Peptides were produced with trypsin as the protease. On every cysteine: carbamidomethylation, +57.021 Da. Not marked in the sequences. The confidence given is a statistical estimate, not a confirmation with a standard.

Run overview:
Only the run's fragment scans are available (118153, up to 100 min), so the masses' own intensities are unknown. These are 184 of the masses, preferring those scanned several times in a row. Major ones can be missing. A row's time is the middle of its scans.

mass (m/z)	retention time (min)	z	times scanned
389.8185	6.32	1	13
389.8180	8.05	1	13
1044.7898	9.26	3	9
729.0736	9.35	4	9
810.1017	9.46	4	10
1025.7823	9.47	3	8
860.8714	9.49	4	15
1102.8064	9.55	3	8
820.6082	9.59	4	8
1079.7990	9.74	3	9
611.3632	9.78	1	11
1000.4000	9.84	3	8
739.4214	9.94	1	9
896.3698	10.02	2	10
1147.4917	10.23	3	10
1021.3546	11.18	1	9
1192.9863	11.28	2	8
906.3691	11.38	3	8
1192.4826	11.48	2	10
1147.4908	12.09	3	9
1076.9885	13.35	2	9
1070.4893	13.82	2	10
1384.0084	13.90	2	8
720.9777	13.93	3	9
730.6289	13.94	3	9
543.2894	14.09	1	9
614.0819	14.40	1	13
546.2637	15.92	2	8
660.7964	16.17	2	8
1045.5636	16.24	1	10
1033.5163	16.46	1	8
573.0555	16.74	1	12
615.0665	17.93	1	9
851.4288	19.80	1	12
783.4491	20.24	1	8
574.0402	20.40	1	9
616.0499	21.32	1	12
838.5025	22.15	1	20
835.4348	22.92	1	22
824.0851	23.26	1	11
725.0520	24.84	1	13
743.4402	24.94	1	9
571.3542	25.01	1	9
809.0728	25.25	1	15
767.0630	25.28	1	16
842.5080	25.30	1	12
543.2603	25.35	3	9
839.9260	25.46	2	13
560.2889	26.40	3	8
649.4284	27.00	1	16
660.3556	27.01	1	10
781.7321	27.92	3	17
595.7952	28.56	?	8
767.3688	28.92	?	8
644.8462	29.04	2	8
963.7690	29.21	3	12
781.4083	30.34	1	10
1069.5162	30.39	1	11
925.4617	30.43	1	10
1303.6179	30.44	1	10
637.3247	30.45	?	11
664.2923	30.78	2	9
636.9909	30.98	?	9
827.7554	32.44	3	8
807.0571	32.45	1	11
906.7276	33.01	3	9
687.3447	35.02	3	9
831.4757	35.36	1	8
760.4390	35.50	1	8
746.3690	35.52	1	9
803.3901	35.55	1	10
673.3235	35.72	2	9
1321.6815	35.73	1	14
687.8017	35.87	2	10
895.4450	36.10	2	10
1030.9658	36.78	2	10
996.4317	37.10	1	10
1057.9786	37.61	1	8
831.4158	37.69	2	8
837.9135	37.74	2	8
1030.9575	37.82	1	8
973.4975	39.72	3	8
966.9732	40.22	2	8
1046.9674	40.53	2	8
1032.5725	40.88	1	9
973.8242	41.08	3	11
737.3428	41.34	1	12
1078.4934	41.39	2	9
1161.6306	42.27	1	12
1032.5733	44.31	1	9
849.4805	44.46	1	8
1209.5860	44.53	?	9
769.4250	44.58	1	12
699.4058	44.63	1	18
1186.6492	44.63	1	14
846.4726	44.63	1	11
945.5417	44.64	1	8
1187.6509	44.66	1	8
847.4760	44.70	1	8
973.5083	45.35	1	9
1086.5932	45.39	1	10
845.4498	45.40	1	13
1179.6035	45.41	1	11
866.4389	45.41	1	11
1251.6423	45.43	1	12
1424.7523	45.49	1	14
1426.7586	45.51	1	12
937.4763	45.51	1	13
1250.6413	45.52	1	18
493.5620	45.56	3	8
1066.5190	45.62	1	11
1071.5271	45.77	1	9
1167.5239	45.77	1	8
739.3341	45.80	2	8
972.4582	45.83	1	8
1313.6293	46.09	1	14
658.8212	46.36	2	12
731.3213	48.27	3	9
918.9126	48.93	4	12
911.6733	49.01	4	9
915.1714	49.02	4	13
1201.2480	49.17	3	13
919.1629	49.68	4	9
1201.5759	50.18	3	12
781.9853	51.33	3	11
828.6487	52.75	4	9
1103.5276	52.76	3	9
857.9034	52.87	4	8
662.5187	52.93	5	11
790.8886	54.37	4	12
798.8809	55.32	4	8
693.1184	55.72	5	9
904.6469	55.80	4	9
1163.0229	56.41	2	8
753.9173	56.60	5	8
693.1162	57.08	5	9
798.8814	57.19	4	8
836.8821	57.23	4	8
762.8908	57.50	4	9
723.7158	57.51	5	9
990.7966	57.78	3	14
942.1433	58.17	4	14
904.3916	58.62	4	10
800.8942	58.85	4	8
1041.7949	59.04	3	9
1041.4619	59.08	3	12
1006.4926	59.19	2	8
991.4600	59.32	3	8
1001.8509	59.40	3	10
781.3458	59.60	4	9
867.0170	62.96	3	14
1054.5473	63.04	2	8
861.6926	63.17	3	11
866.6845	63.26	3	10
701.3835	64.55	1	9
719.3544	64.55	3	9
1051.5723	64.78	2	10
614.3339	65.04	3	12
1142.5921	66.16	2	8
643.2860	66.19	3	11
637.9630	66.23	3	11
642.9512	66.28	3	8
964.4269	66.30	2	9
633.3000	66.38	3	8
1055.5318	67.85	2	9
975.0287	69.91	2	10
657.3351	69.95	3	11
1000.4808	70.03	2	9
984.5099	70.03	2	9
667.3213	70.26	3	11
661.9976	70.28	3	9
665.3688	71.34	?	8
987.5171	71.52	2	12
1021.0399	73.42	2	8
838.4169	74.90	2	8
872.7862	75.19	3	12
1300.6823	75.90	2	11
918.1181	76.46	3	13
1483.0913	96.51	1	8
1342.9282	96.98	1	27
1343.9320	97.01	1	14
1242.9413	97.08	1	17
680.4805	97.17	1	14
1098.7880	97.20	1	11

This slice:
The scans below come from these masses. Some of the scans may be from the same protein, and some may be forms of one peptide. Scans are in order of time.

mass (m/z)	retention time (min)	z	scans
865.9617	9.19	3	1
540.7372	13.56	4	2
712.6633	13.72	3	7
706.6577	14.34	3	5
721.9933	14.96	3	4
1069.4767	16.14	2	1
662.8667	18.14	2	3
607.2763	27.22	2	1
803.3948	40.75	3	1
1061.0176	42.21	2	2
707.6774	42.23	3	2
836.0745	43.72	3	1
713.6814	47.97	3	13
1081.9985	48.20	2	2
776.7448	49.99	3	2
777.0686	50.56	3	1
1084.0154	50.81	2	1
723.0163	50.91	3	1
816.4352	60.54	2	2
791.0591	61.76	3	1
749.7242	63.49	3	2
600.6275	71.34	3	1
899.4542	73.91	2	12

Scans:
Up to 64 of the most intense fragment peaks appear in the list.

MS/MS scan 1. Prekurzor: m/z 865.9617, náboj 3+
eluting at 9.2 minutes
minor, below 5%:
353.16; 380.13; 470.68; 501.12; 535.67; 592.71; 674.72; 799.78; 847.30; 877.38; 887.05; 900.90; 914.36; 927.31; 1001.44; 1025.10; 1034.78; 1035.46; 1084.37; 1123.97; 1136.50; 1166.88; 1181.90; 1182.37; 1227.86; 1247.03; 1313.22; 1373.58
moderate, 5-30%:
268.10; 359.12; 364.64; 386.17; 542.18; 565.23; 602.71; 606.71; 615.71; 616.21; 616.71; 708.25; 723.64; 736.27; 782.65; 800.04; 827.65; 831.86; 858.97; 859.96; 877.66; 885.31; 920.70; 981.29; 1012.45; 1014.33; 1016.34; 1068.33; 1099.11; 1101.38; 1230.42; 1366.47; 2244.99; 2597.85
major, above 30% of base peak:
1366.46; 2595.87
Fragment annotation:
y4 380.13
y9 981.29
y10 1068.33
y12 1182.37
y14 1366.46
b3 353.16
b5 565.23
b7 885.31
b8 1014.33
b9 1101.38
b10 1230.42
b10++ 615.71
b13++ 736.27
y14-H2O++ 674.72
y17-H2O++ 847.30
y18-H2O++ 927.31
b6-NH3 708.25
b9-H2O++ 542.18
b10-H2O++ 606.71
b15-NH3++ 799.78
prec-H2O+++ 859.96
prec 2595.87
Hits:
- HQSPDCCESEPSGGSGCCHSSGGC (very likely)

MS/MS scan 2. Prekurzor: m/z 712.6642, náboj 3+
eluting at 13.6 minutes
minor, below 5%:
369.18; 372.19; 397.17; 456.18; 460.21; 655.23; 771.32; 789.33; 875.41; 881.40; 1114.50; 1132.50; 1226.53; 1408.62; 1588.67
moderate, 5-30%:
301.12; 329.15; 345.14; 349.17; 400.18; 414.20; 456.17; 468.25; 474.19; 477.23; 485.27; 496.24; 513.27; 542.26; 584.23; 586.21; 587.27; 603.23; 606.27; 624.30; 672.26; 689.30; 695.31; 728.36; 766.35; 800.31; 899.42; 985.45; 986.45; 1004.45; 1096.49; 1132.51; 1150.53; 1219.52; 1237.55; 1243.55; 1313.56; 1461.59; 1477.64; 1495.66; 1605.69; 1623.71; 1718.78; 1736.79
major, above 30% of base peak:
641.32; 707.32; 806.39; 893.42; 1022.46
Fragment annotation:
y3 349.17
y4 477.23
y5 606.27
y6 707.32
y7 806.39
y8 893.42
y9 1022.46
y10 1150.53
y11 1237.55
y13 1408.62
y14 1495.66
y15 1623.71
y16 1736.79
b3 329.15
b4 400.18
b5 513.27
b6 641.32
b7 728.36
b9 899.42
b10 986.45
b11 1114.50
b12 1243.55
y4-NH3 460.21
y6-H2O 689.30
y8-H2O 875.41
y9-H2O 1004.45
y10-H2O 1132.51
y14-H2O 1477.64
y15-H2O 1605.69
y16-H2O 1718.78
b5-NH3 496.24
b6-NH3 624.30
b9-H2O 881.40
b11-H2O 1096.49
b12-NH3 1226.53
b13-NH3 1313.56
a5 485.27
internal-SQE 345.14
internal-DNAL 414.20
Hits:
- VDNALQSGNSQESVTEQDSK (near certain)

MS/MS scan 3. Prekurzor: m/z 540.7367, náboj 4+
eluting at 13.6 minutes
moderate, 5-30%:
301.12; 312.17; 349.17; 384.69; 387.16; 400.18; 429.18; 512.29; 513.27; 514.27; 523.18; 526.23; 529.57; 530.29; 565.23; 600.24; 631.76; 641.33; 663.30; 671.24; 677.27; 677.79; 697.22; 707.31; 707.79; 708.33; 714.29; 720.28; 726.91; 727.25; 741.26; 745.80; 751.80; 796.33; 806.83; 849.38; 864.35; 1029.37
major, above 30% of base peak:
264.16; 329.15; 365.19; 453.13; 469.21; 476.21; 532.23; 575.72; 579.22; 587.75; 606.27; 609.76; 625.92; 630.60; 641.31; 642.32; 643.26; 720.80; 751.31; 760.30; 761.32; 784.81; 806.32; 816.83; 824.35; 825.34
Fragment annotation:
y3 349.17
y5 606.27
y6 707.31
y10++ 587.75
y14++ 760.30
y15++ 824.35
b3 329.15
b4 400.18
b5 513.27
b6 641.33
y10-NH3++ 579.22
y13-H2O++ 707.79
y14-H2O++ 751.31
y14-NH3++ 751.80
Hits:
- VDNALQSGNSQESVTEQDSK with an aluminium ion in place of three protons (+23.958 Da); the site is not settled (toss-up)

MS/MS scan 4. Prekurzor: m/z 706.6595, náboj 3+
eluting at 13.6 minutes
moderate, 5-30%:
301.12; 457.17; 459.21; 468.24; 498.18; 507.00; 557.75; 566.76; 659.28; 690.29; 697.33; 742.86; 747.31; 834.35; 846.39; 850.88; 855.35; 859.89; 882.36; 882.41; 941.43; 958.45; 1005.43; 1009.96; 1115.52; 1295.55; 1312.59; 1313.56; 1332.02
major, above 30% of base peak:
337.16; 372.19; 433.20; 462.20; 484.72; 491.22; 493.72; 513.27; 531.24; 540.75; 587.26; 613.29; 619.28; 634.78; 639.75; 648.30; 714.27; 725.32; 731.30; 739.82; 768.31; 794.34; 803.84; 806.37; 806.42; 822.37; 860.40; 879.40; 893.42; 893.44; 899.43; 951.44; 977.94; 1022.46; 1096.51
Fragment annotation:
y8 893.42
y9 1022.46
y16++ 859.89
y19++ 1009.96
b5 513.27
b9 899.43
b11 1096.51
b13 1312.59
y4-H2O 459.21
y6-NH3 690.29
y9-NH3 1005.43
y10-H2O++ 566.76
y15-H2O++ 794.34
y16-H2O++ 850.88
b9-NH3 882.41
b10-NH3 951.44
b13-NH3 1295.55
internal-DNA 301.12
Hits:
- VDNALQSGNS[Dehydrated]QESVTEQDSK (long shot)

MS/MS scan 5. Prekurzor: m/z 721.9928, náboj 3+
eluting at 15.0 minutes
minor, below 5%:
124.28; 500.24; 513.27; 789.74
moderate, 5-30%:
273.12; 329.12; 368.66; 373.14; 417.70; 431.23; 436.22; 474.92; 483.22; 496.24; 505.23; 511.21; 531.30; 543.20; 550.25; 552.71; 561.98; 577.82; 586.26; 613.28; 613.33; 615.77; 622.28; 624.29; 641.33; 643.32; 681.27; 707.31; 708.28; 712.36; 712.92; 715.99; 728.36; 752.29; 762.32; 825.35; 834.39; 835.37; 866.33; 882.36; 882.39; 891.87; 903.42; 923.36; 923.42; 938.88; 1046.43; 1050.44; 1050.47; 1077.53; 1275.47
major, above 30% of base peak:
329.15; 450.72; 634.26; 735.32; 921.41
Compared with scan 2, the neutral mass is about 27.99 Da heavier. Shared peaks include that scan's b3, b5, b6 and b7. Shifted by that mass: scan 2's y4 to 505.23, y5 to 634.26, y6 to 735.32, y7 to 834.39, y8 to 921.41.
Fragment annotation:
y4 505.23
y5 634.26
y6 735.32
y7 834.39
y7++ 417.70
y8 921.41
y9 1050.44
y14++ 762.32
b3 329.15
b5 513.27
b6 641.33
b7 728.36
b5-NH3 496.24
b6-NH3 624.29
b9-NH3 882.39
a6 613.33
prec-H2O+++ 715.99
internal-QSG 273.12
internal-EQD 373.14
Hits:
- VDNALQSGNSQESVTEQDS[Formyl]K (likely)
- VDNALQSGNSQESVTEQDSK[Formyl] (long shot)

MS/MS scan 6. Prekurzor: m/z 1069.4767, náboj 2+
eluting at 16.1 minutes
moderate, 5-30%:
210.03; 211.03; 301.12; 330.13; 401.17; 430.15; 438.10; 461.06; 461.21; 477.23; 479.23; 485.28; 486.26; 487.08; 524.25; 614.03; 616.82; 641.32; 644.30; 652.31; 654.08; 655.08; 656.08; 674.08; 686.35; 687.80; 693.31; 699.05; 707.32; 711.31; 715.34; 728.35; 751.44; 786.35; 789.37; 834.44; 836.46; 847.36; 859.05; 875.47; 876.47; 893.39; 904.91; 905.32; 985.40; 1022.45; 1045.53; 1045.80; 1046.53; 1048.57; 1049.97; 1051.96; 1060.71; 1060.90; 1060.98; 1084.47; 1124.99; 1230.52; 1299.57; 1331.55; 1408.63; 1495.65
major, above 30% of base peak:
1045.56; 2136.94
Fragment annotation:
y4 477.23
y6 707.32
y9 1022.45
y13 1408.63
y14 1495.65
b3 330.13
b4 401.17
b8 786.35
b13 1331.55
y7-NH3 789.37
prec 2136.94
Hits:
- VDN[Deamidated]ALQSGNSQESVTEQDSK picked at isotope +1 (toss-up)
- VDN[Deamidated]ALQ[Deamidated]SGNSQESVTEQDSK (long shot)

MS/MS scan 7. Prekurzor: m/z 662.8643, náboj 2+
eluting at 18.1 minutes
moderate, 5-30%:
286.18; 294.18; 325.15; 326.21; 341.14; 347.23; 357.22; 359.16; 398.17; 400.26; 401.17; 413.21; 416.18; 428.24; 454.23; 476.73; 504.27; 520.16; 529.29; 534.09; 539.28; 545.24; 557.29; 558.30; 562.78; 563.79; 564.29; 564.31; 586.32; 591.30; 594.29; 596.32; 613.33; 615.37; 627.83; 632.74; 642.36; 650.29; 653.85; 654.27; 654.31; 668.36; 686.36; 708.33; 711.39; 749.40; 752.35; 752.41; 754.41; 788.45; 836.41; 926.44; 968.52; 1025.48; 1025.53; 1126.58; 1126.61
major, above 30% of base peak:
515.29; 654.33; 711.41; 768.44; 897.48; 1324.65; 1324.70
Fragment annotation: no assignments
Hits: unknown

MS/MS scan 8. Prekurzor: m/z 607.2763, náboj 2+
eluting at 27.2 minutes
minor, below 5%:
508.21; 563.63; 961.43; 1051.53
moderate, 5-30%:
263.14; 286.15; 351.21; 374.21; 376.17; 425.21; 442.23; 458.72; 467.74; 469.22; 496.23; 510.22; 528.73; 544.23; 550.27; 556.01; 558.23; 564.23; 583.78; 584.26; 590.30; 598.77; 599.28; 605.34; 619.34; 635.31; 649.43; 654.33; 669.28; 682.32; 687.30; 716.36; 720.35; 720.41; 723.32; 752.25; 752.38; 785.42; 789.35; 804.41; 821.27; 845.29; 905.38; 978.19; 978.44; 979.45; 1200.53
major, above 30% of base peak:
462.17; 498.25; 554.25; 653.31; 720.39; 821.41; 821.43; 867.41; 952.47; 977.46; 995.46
Fragment annotation:
y3 425.21
y4 554.25
y5 653.31
y6 752.38
y7 867.41
y8 995.46
y8++ 498.25
b4 462.17
b7 789.35
y5-H2O 635.31
y8-H2O 977.46
y8-NH3 978.44
prec-NH3++ 598.77
internal-QDVV 442.23
Hits:
- SMQDVVEDYK (near certain)

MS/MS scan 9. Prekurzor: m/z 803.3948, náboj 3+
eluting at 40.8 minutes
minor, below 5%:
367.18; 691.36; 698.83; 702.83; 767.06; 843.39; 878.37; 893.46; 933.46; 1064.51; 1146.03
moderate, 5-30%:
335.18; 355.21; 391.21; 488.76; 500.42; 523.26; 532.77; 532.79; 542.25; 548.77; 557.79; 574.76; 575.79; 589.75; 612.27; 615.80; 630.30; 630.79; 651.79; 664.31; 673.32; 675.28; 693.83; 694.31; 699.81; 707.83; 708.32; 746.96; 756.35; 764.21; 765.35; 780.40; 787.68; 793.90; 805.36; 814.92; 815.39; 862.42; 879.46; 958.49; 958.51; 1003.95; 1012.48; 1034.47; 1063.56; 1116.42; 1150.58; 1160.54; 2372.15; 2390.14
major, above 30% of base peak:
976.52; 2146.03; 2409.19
Fragment annotation:
y4 523.26
y6 780.40
y7 879.46
y8 976.52
y8++ 488.76
y9 1063.56
y10 1150.58
y10++ 575.79
y16++ 893.46
y19 2146.03
b12++ 673.32
b14++ 765.35
y8-H2O 958.51
y19-H2O++ 1064.51
y20-H2O++ 1146.03
b7-H2O 805.36
b12-H2O++ 664.31
b13-H2O++ 707.83
b13-NH3++ 708.32
b14-H2O++ 756.35
Hits:
- VYACEVTHQGLSSPVT[Formyl]KSFNR (long shot)
- VYACEVTHQGLSSPVTK[Formyl]SFNR (long shot)

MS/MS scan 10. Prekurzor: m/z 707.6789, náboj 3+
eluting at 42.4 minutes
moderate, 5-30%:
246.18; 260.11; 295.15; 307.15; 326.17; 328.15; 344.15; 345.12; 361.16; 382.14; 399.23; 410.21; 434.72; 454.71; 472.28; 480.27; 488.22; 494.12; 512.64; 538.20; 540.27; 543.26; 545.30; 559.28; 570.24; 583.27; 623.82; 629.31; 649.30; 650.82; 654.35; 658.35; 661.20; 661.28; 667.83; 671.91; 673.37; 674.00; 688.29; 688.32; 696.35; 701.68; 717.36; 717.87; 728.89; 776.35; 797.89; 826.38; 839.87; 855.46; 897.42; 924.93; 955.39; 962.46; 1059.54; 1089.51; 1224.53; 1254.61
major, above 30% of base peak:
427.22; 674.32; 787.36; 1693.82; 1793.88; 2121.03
Fragment annotation:
y2 246.18
y4 472.28
y12++ 667.83
y13++ 717.36
y16 1793.88
y16++ 897.42
y18+++ 674.00
b3 328.15
b4 427.22
b6 688.29
b7 787.36
prec-H2O+++ 701.68
Hits:
- TPEVTCVVVD[Dehydrated]VSHEDPEVK (long shot)
- TPEVTCVVVDVSHED[Dehydrated]PEVK (long shot)
- TPEVTCVVVDVSHE[Dehydrated]DPEVK (long shot)
- TPEVTCVVVDVS[Dehydrated]HEDPEVK (long shot)

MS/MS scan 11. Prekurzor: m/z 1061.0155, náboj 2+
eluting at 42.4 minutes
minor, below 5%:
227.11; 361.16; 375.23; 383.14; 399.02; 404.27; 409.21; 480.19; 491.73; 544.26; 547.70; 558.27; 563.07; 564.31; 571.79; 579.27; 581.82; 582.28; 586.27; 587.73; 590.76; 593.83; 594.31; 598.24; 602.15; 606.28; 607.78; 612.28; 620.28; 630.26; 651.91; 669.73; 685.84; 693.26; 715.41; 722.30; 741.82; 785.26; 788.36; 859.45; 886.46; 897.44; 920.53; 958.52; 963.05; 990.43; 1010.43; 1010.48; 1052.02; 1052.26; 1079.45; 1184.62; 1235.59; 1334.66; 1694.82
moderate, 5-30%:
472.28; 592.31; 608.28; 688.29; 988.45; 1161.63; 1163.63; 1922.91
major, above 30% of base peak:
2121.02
Fragment annotation:
y3 375.23
y4 472.28
y11 1235.59
y12 1334.66
y15 1694.82
y16++ 897.44
y17 1922.91
y18++ 1010.48
b4-H2O 409.21
prec 2121.02
Hits:
- TPEVTCVVVD[Dehydrated]VSHEDPEVK (long shot)
- TPEVTCVVVDVSHED[Dehydrated]PEVK (long shot)
- TPEVTCVVVDVSHE[Dehydrated]DPEVK (long shot)
- TPEVTCVVVDVS[Dehydrated]HEDPEVK (long shot)

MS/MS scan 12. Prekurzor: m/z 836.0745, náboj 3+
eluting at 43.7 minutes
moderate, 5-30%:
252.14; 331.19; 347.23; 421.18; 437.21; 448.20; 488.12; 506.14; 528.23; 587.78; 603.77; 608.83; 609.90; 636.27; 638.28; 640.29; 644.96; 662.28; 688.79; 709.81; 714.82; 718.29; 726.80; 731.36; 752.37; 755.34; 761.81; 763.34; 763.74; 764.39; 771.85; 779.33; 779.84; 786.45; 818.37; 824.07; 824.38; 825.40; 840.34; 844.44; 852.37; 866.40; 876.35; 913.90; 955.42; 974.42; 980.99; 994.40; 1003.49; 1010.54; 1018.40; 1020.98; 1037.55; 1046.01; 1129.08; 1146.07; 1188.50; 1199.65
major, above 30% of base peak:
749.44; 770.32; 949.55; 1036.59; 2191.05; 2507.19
Fragment annotation:
y3 347.23
y7 749.44
y9 949.55
y10 1036.59
y11 1199.65
y18++ 980.99
y20 2191.05
b8 876.35
b11++ 603.77
b14++ 779.33
b5-H2O 528.23
b11-H2O 1188.50
b13-H2O++ 726.80
b14-H2O++ 770.32
b17-H2O++ 913.90
b19-H2O++ 1020.98
Hits:
- ESVTEQDSKDSTYSLSSTLTLSK (very likely)

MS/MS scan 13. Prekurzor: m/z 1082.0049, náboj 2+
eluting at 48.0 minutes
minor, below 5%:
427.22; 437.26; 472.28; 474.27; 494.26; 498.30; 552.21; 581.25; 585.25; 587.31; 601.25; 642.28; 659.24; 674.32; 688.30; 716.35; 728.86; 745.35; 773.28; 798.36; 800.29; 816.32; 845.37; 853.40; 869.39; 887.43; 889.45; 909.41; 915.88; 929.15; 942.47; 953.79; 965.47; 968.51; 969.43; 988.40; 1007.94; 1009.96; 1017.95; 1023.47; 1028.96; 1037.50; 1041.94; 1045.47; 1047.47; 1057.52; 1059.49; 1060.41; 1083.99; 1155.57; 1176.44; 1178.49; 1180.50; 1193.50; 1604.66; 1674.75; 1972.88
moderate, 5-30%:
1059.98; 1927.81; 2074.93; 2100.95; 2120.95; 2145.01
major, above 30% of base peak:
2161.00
Fragment annotation:
y4 472.28
y5 587.31
y6 716.35
y7 853.40
y10 1178.49
b4 427.22
b6 688.30
y16-H2O++ 909.41
Hits:
- TPEVTCVVVDVSHEDPEVK with an aluminium ion in place of three protons (+23.958 Da) (unlocalised) (toss-up)

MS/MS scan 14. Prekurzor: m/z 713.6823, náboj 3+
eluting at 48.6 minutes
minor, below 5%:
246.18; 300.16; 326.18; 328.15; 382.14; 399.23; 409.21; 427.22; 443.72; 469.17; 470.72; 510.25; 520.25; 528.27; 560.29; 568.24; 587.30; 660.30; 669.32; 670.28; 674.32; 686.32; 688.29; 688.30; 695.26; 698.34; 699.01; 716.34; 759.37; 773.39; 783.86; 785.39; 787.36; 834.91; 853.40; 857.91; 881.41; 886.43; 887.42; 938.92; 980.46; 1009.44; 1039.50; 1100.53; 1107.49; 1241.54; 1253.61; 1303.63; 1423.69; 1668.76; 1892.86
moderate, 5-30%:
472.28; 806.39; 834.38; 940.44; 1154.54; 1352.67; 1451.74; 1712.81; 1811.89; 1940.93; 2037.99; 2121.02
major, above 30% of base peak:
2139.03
Fragment annotation:
y2 246.18
y4 472.28
y5 587.30
y6 716.34
y7 853.40
y8 940.44
y8++ 470.72
y9 1039.50
y9++ 520.25
y10 1154.54
y11 1253.61
y12 1352.67
y13 1451.74
y14++ 806.39
y15 1712.81
y16 1811.89
y17 1940.93
y18 2037.99
b3 328.15
b4 427.22
b5 528.27
b6 688.30
b7 787.36
b8 886.43
b10 1100.53
b13 1423.69
b15++ 834.38
y6-H2O 698.34
b4-H2O 409.21
b5-H2O 510.25
b6-H2O 670.28
a3 300.16
a4 399.23
a6 660.30
a7 759.37
prec 2139.03
internal-HED 382.14
internal-SHED 469.17
internal-PEVTCV 686.32
Hits:
- TPEVTCVVVDVSHEDPEVK (near certain)

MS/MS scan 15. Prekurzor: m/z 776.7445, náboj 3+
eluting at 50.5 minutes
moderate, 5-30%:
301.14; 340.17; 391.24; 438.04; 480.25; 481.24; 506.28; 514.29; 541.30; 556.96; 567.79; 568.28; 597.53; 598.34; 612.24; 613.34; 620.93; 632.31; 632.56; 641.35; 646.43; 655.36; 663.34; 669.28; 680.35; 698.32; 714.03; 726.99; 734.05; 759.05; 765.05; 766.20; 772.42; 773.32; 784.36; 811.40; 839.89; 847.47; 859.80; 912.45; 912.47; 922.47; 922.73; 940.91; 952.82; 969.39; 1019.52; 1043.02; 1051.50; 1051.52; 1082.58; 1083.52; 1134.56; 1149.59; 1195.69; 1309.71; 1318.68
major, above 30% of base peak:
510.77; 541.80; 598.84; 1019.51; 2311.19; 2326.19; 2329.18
Fragment annotation:
y4 480.25
y6 680.35
y8 922.47
y9 1019.52
y20++ 1051.52
b6 541.30
b9 912.47
b10++ 506.28
b11 1082.58
b11++ 541.80
b12++ 598.34
b13 1309.71
b13++ 655.36
y6-NH3 663.34
y20-NH3++ 1043.02
Hits:
- LIGDAAKN[Deamidated]QVALNPQNTVFDAK (likely)
- LIGDAAKNQ[Deamidated]VALNPQNTVFDAK (long shot)

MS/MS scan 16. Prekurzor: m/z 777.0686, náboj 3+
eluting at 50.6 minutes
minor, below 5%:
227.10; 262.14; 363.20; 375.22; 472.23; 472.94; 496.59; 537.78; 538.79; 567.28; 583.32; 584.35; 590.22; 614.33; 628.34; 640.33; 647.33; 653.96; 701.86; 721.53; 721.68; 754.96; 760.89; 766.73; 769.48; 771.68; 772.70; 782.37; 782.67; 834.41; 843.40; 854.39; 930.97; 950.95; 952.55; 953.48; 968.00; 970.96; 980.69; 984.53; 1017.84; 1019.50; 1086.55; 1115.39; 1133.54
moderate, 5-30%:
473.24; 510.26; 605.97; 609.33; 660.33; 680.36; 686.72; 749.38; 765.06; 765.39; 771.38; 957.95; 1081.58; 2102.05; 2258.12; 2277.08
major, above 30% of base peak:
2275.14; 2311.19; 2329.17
Fragment annotation: no assignments
Hits: unassigned

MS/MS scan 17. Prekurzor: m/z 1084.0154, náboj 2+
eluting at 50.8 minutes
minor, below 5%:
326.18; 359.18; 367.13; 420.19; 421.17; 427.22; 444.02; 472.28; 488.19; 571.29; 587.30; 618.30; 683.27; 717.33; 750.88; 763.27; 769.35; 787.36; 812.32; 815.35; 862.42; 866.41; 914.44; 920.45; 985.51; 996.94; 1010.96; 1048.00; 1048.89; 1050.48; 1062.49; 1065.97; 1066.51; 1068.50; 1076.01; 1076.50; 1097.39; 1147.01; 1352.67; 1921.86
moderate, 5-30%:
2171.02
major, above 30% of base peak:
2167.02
Fragment annotation:
y4 472.28
y5 587.30
y16++ 920.45
b4 427.22
b7 787.36
b9 985.51
b17 1921.86
b18++ 1010.96
y9-NH3 1050.48
b7-H2O 769.35
b13-H2O++ 717.33
prec 2167.02
Hits:
- TPEVTCVVVDVS[Formyl]HEDPEVK (long shot)
- TPEVT[Formyl]CVVVDVSHEDPEVK (long shot)

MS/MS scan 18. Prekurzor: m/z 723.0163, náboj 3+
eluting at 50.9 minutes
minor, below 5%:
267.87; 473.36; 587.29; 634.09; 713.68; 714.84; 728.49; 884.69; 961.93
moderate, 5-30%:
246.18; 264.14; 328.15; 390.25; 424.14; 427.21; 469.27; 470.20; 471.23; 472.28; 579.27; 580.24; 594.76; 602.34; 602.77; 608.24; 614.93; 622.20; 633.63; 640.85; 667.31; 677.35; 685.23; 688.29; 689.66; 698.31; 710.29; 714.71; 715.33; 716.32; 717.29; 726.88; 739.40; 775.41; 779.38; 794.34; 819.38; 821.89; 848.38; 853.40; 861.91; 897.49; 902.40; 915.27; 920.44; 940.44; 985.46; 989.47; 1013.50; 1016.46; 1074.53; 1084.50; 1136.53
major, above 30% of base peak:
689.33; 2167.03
Fragment annotation:
y2 246.18
y4 472.28
y5 587.29
y7 853.40
y7++ 427.21
y8 940.44
y16++ 920.44
y18+++ 689.33
b3 328.15
b9 1013.50
b15++ 848.38
y10-H2O 1136.53
y15-H2O++ 861.91
prec 2167.03
Hits:
- TPEVT[Formyl]CVVVDVSHEDPEVK (long shot)

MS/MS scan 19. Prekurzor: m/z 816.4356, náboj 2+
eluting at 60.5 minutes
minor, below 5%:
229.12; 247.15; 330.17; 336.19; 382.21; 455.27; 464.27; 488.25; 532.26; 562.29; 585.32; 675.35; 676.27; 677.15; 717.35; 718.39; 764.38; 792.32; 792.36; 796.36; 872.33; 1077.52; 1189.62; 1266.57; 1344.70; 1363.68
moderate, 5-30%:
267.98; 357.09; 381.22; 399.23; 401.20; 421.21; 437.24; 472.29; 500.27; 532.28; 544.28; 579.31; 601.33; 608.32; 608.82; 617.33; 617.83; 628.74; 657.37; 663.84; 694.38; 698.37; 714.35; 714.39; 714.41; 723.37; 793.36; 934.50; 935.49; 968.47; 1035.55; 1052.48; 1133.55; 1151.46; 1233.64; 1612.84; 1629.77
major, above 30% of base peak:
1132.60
Fragment annotation:
y4 472.29
y5 601.33
y6 714.41
y8 934.50
y9 1035.55
y10 1132.60
y11 1233.64
y11++ 617.33
b4 399.23
b5 500.27
b7 698.37
y11-H2O++ 608.32
b4-H2O 381.22
b6-H2O 579.31
y11-H2O++ isotope 608.82
Hits:
- GLVETPTGYIESLPR (near certain)

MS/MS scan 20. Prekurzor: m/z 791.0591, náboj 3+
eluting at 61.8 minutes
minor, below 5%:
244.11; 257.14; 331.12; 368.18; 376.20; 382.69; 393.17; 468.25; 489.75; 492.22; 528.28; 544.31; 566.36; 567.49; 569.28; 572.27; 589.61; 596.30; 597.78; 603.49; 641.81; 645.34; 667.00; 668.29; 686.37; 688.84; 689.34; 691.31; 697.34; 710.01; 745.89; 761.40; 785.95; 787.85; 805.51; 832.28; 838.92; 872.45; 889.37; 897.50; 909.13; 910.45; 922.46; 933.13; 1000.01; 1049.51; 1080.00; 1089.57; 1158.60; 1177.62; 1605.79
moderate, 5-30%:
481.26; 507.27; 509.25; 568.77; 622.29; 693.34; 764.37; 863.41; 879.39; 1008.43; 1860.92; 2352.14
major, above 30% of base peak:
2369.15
Fragment annotation: no assignments
Hits: unidentified

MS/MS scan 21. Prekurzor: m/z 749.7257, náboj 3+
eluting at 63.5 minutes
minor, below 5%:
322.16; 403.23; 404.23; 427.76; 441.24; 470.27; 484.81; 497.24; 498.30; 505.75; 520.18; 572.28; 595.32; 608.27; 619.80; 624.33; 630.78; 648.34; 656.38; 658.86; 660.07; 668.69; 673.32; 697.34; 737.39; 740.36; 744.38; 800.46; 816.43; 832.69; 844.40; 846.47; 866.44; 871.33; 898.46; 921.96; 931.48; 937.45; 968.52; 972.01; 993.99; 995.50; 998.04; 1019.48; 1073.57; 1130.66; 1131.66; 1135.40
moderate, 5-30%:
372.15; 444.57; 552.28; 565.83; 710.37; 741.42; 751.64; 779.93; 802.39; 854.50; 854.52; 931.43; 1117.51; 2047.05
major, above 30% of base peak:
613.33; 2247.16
Fragment annotation:
y11 1130.66
y11++ 565.83
y13++ 658.86
y15++ 779.93
y19 2047.05
b7 802.39
b8 931.43
b10 1117.51
prec 2247.16
y11 isotope 1131.66
Hits:
- SLFPEN[Deamidated]LQ[Deamidated]ADKKGRPTTAGSK (long shot)

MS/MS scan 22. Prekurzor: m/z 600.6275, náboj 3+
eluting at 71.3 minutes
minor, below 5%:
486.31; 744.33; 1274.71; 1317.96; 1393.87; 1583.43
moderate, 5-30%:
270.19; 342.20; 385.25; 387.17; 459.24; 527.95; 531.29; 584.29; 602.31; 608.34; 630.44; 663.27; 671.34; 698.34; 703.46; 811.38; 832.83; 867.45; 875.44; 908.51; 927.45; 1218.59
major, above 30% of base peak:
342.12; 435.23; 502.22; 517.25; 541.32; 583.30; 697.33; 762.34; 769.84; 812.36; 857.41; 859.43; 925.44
Fragment annotation:
y3 435.23
y5 697.33
y6 812.36
y7 925.44
b7 602.31
b8 762.34
b9 875.44
b8-H2O 744.33
internal-LLN[Deamidated] 342.20
Hits:
- SGTASVVCLLN[Deamidated]N[Deamidated]FYPR (very likely)

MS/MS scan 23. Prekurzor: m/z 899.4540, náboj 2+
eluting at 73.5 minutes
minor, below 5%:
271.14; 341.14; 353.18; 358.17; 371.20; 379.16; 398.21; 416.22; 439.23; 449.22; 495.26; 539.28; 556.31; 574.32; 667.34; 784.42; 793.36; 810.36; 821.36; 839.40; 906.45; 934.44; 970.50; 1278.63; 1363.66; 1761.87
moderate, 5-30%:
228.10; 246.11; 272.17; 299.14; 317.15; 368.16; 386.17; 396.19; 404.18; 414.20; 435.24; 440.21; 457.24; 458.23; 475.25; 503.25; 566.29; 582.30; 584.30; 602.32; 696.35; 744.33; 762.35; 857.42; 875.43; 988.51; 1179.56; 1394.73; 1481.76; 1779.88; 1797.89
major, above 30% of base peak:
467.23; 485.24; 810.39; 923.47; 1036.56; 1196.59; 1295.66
Against scan 22, this peptide measures about 1.97 Da lighter. The peaks in common include that scan's b7, b8, b9 and y3. Moved by the same mass: scan 22's y6 to 810.39, y7 to 923.47.
Fragment annotation:
y2 272.17
y3 435.24
y4 582.30
y5 696.35
y6 810.39
y7 923.47
y8 1036.56
y9 1196.59
y10 1295.66
y11 1394.73
y12 1481.76
b3 246.11
b4 317.15
b5 404.18
b6 503.25
b7 602.32
b8 762.35
b9 875.43
b10 988.51
b13 1363.66
y6-NH3 793.36
y7-NH3 906.45
y9-NH3 1179.56
y10-NH3 1278.63
b3-H2O 228.10
b4-H2O 299.14
b5-H2O 386.17
b6-H2O 485.24
b7-H2O 584.30
b8-H2O 744.33
b9-H2O 857.42
b10-H2O 970.50
a6 475.25
a7 574.32
prec 1797.89
Hits:
- SGTASVVCLLNNFYPR (near certain)

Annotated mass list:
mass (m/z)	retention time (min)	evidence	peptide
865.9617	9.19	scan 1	HQSPDCCESEPSGGSGCCHSSGGC
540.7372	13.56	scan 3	VDNALQSGNSQESVTEQDSK and an aluminium ion in place of three protons (+23.958 Da), position not fixed by the fragments (only a guess)
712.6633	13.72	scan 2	VDNALQSGNSQESVTEQDSK
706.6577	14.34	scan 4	VDNALQSGNS[Dehydrated]QESVTEQDSK (only a guess)
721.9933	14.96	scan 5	VDNALQSGNSQESVTEQDS[Formyl]K (site uncertain)
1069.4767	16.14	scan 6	VDN[Deamidated]ALQSGNSQESVTEQDSK picked at isotope +1 (only a guess)
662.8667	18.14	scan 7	unknown
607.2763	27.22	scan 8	SMQDVVEDYK
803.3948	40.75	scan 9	VYACEVTHQGLSSPVT[Formyl]KSFNR (only a guess)
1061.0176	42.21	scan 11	TPEVTCVVVD[Dehydrated]VSHEDPEVK (only a guess)
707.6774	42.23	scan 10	TPEVTCVVVD[Dehydrated]VSHEDPEVK (only a guess)
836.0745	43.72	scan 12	ESVTEQDSKDSTYSLSSTLTLSK
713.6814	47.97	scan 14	TPEVTCVVVDVSHEDPEVK
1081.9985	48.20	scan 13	TPEVTCVVVDVSHEDPEVK, carrying an aluminium ion in place of three protons (+23.958 Da) at an undetermined site (only a guess)
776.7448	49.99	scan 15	LIGDAAKN[Deamidated]QVALNPQNTVFDAK (site uncertain)
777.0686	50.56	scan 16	unknown
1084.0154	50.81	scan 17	TPEVTCVVVDVS[Formyl]HEDPEVK (only a guess)
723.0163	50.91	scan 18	TPEVT[Formyl]CVVVDVSHEDPEVK (only a guess)
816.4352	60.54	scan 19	GLVETPTGYIESLPR
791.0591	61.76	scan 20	unknown
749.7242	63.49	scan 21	SLFPEN[Deamidated]LQ[Deamidated]ADKKGRPTTAGSK (only a guess)
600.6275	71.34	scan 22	SGTASVVCLLN[Deamidated]N[Deamidated]FYPR
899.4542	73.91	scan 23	SGTASVVCLLNNFYPR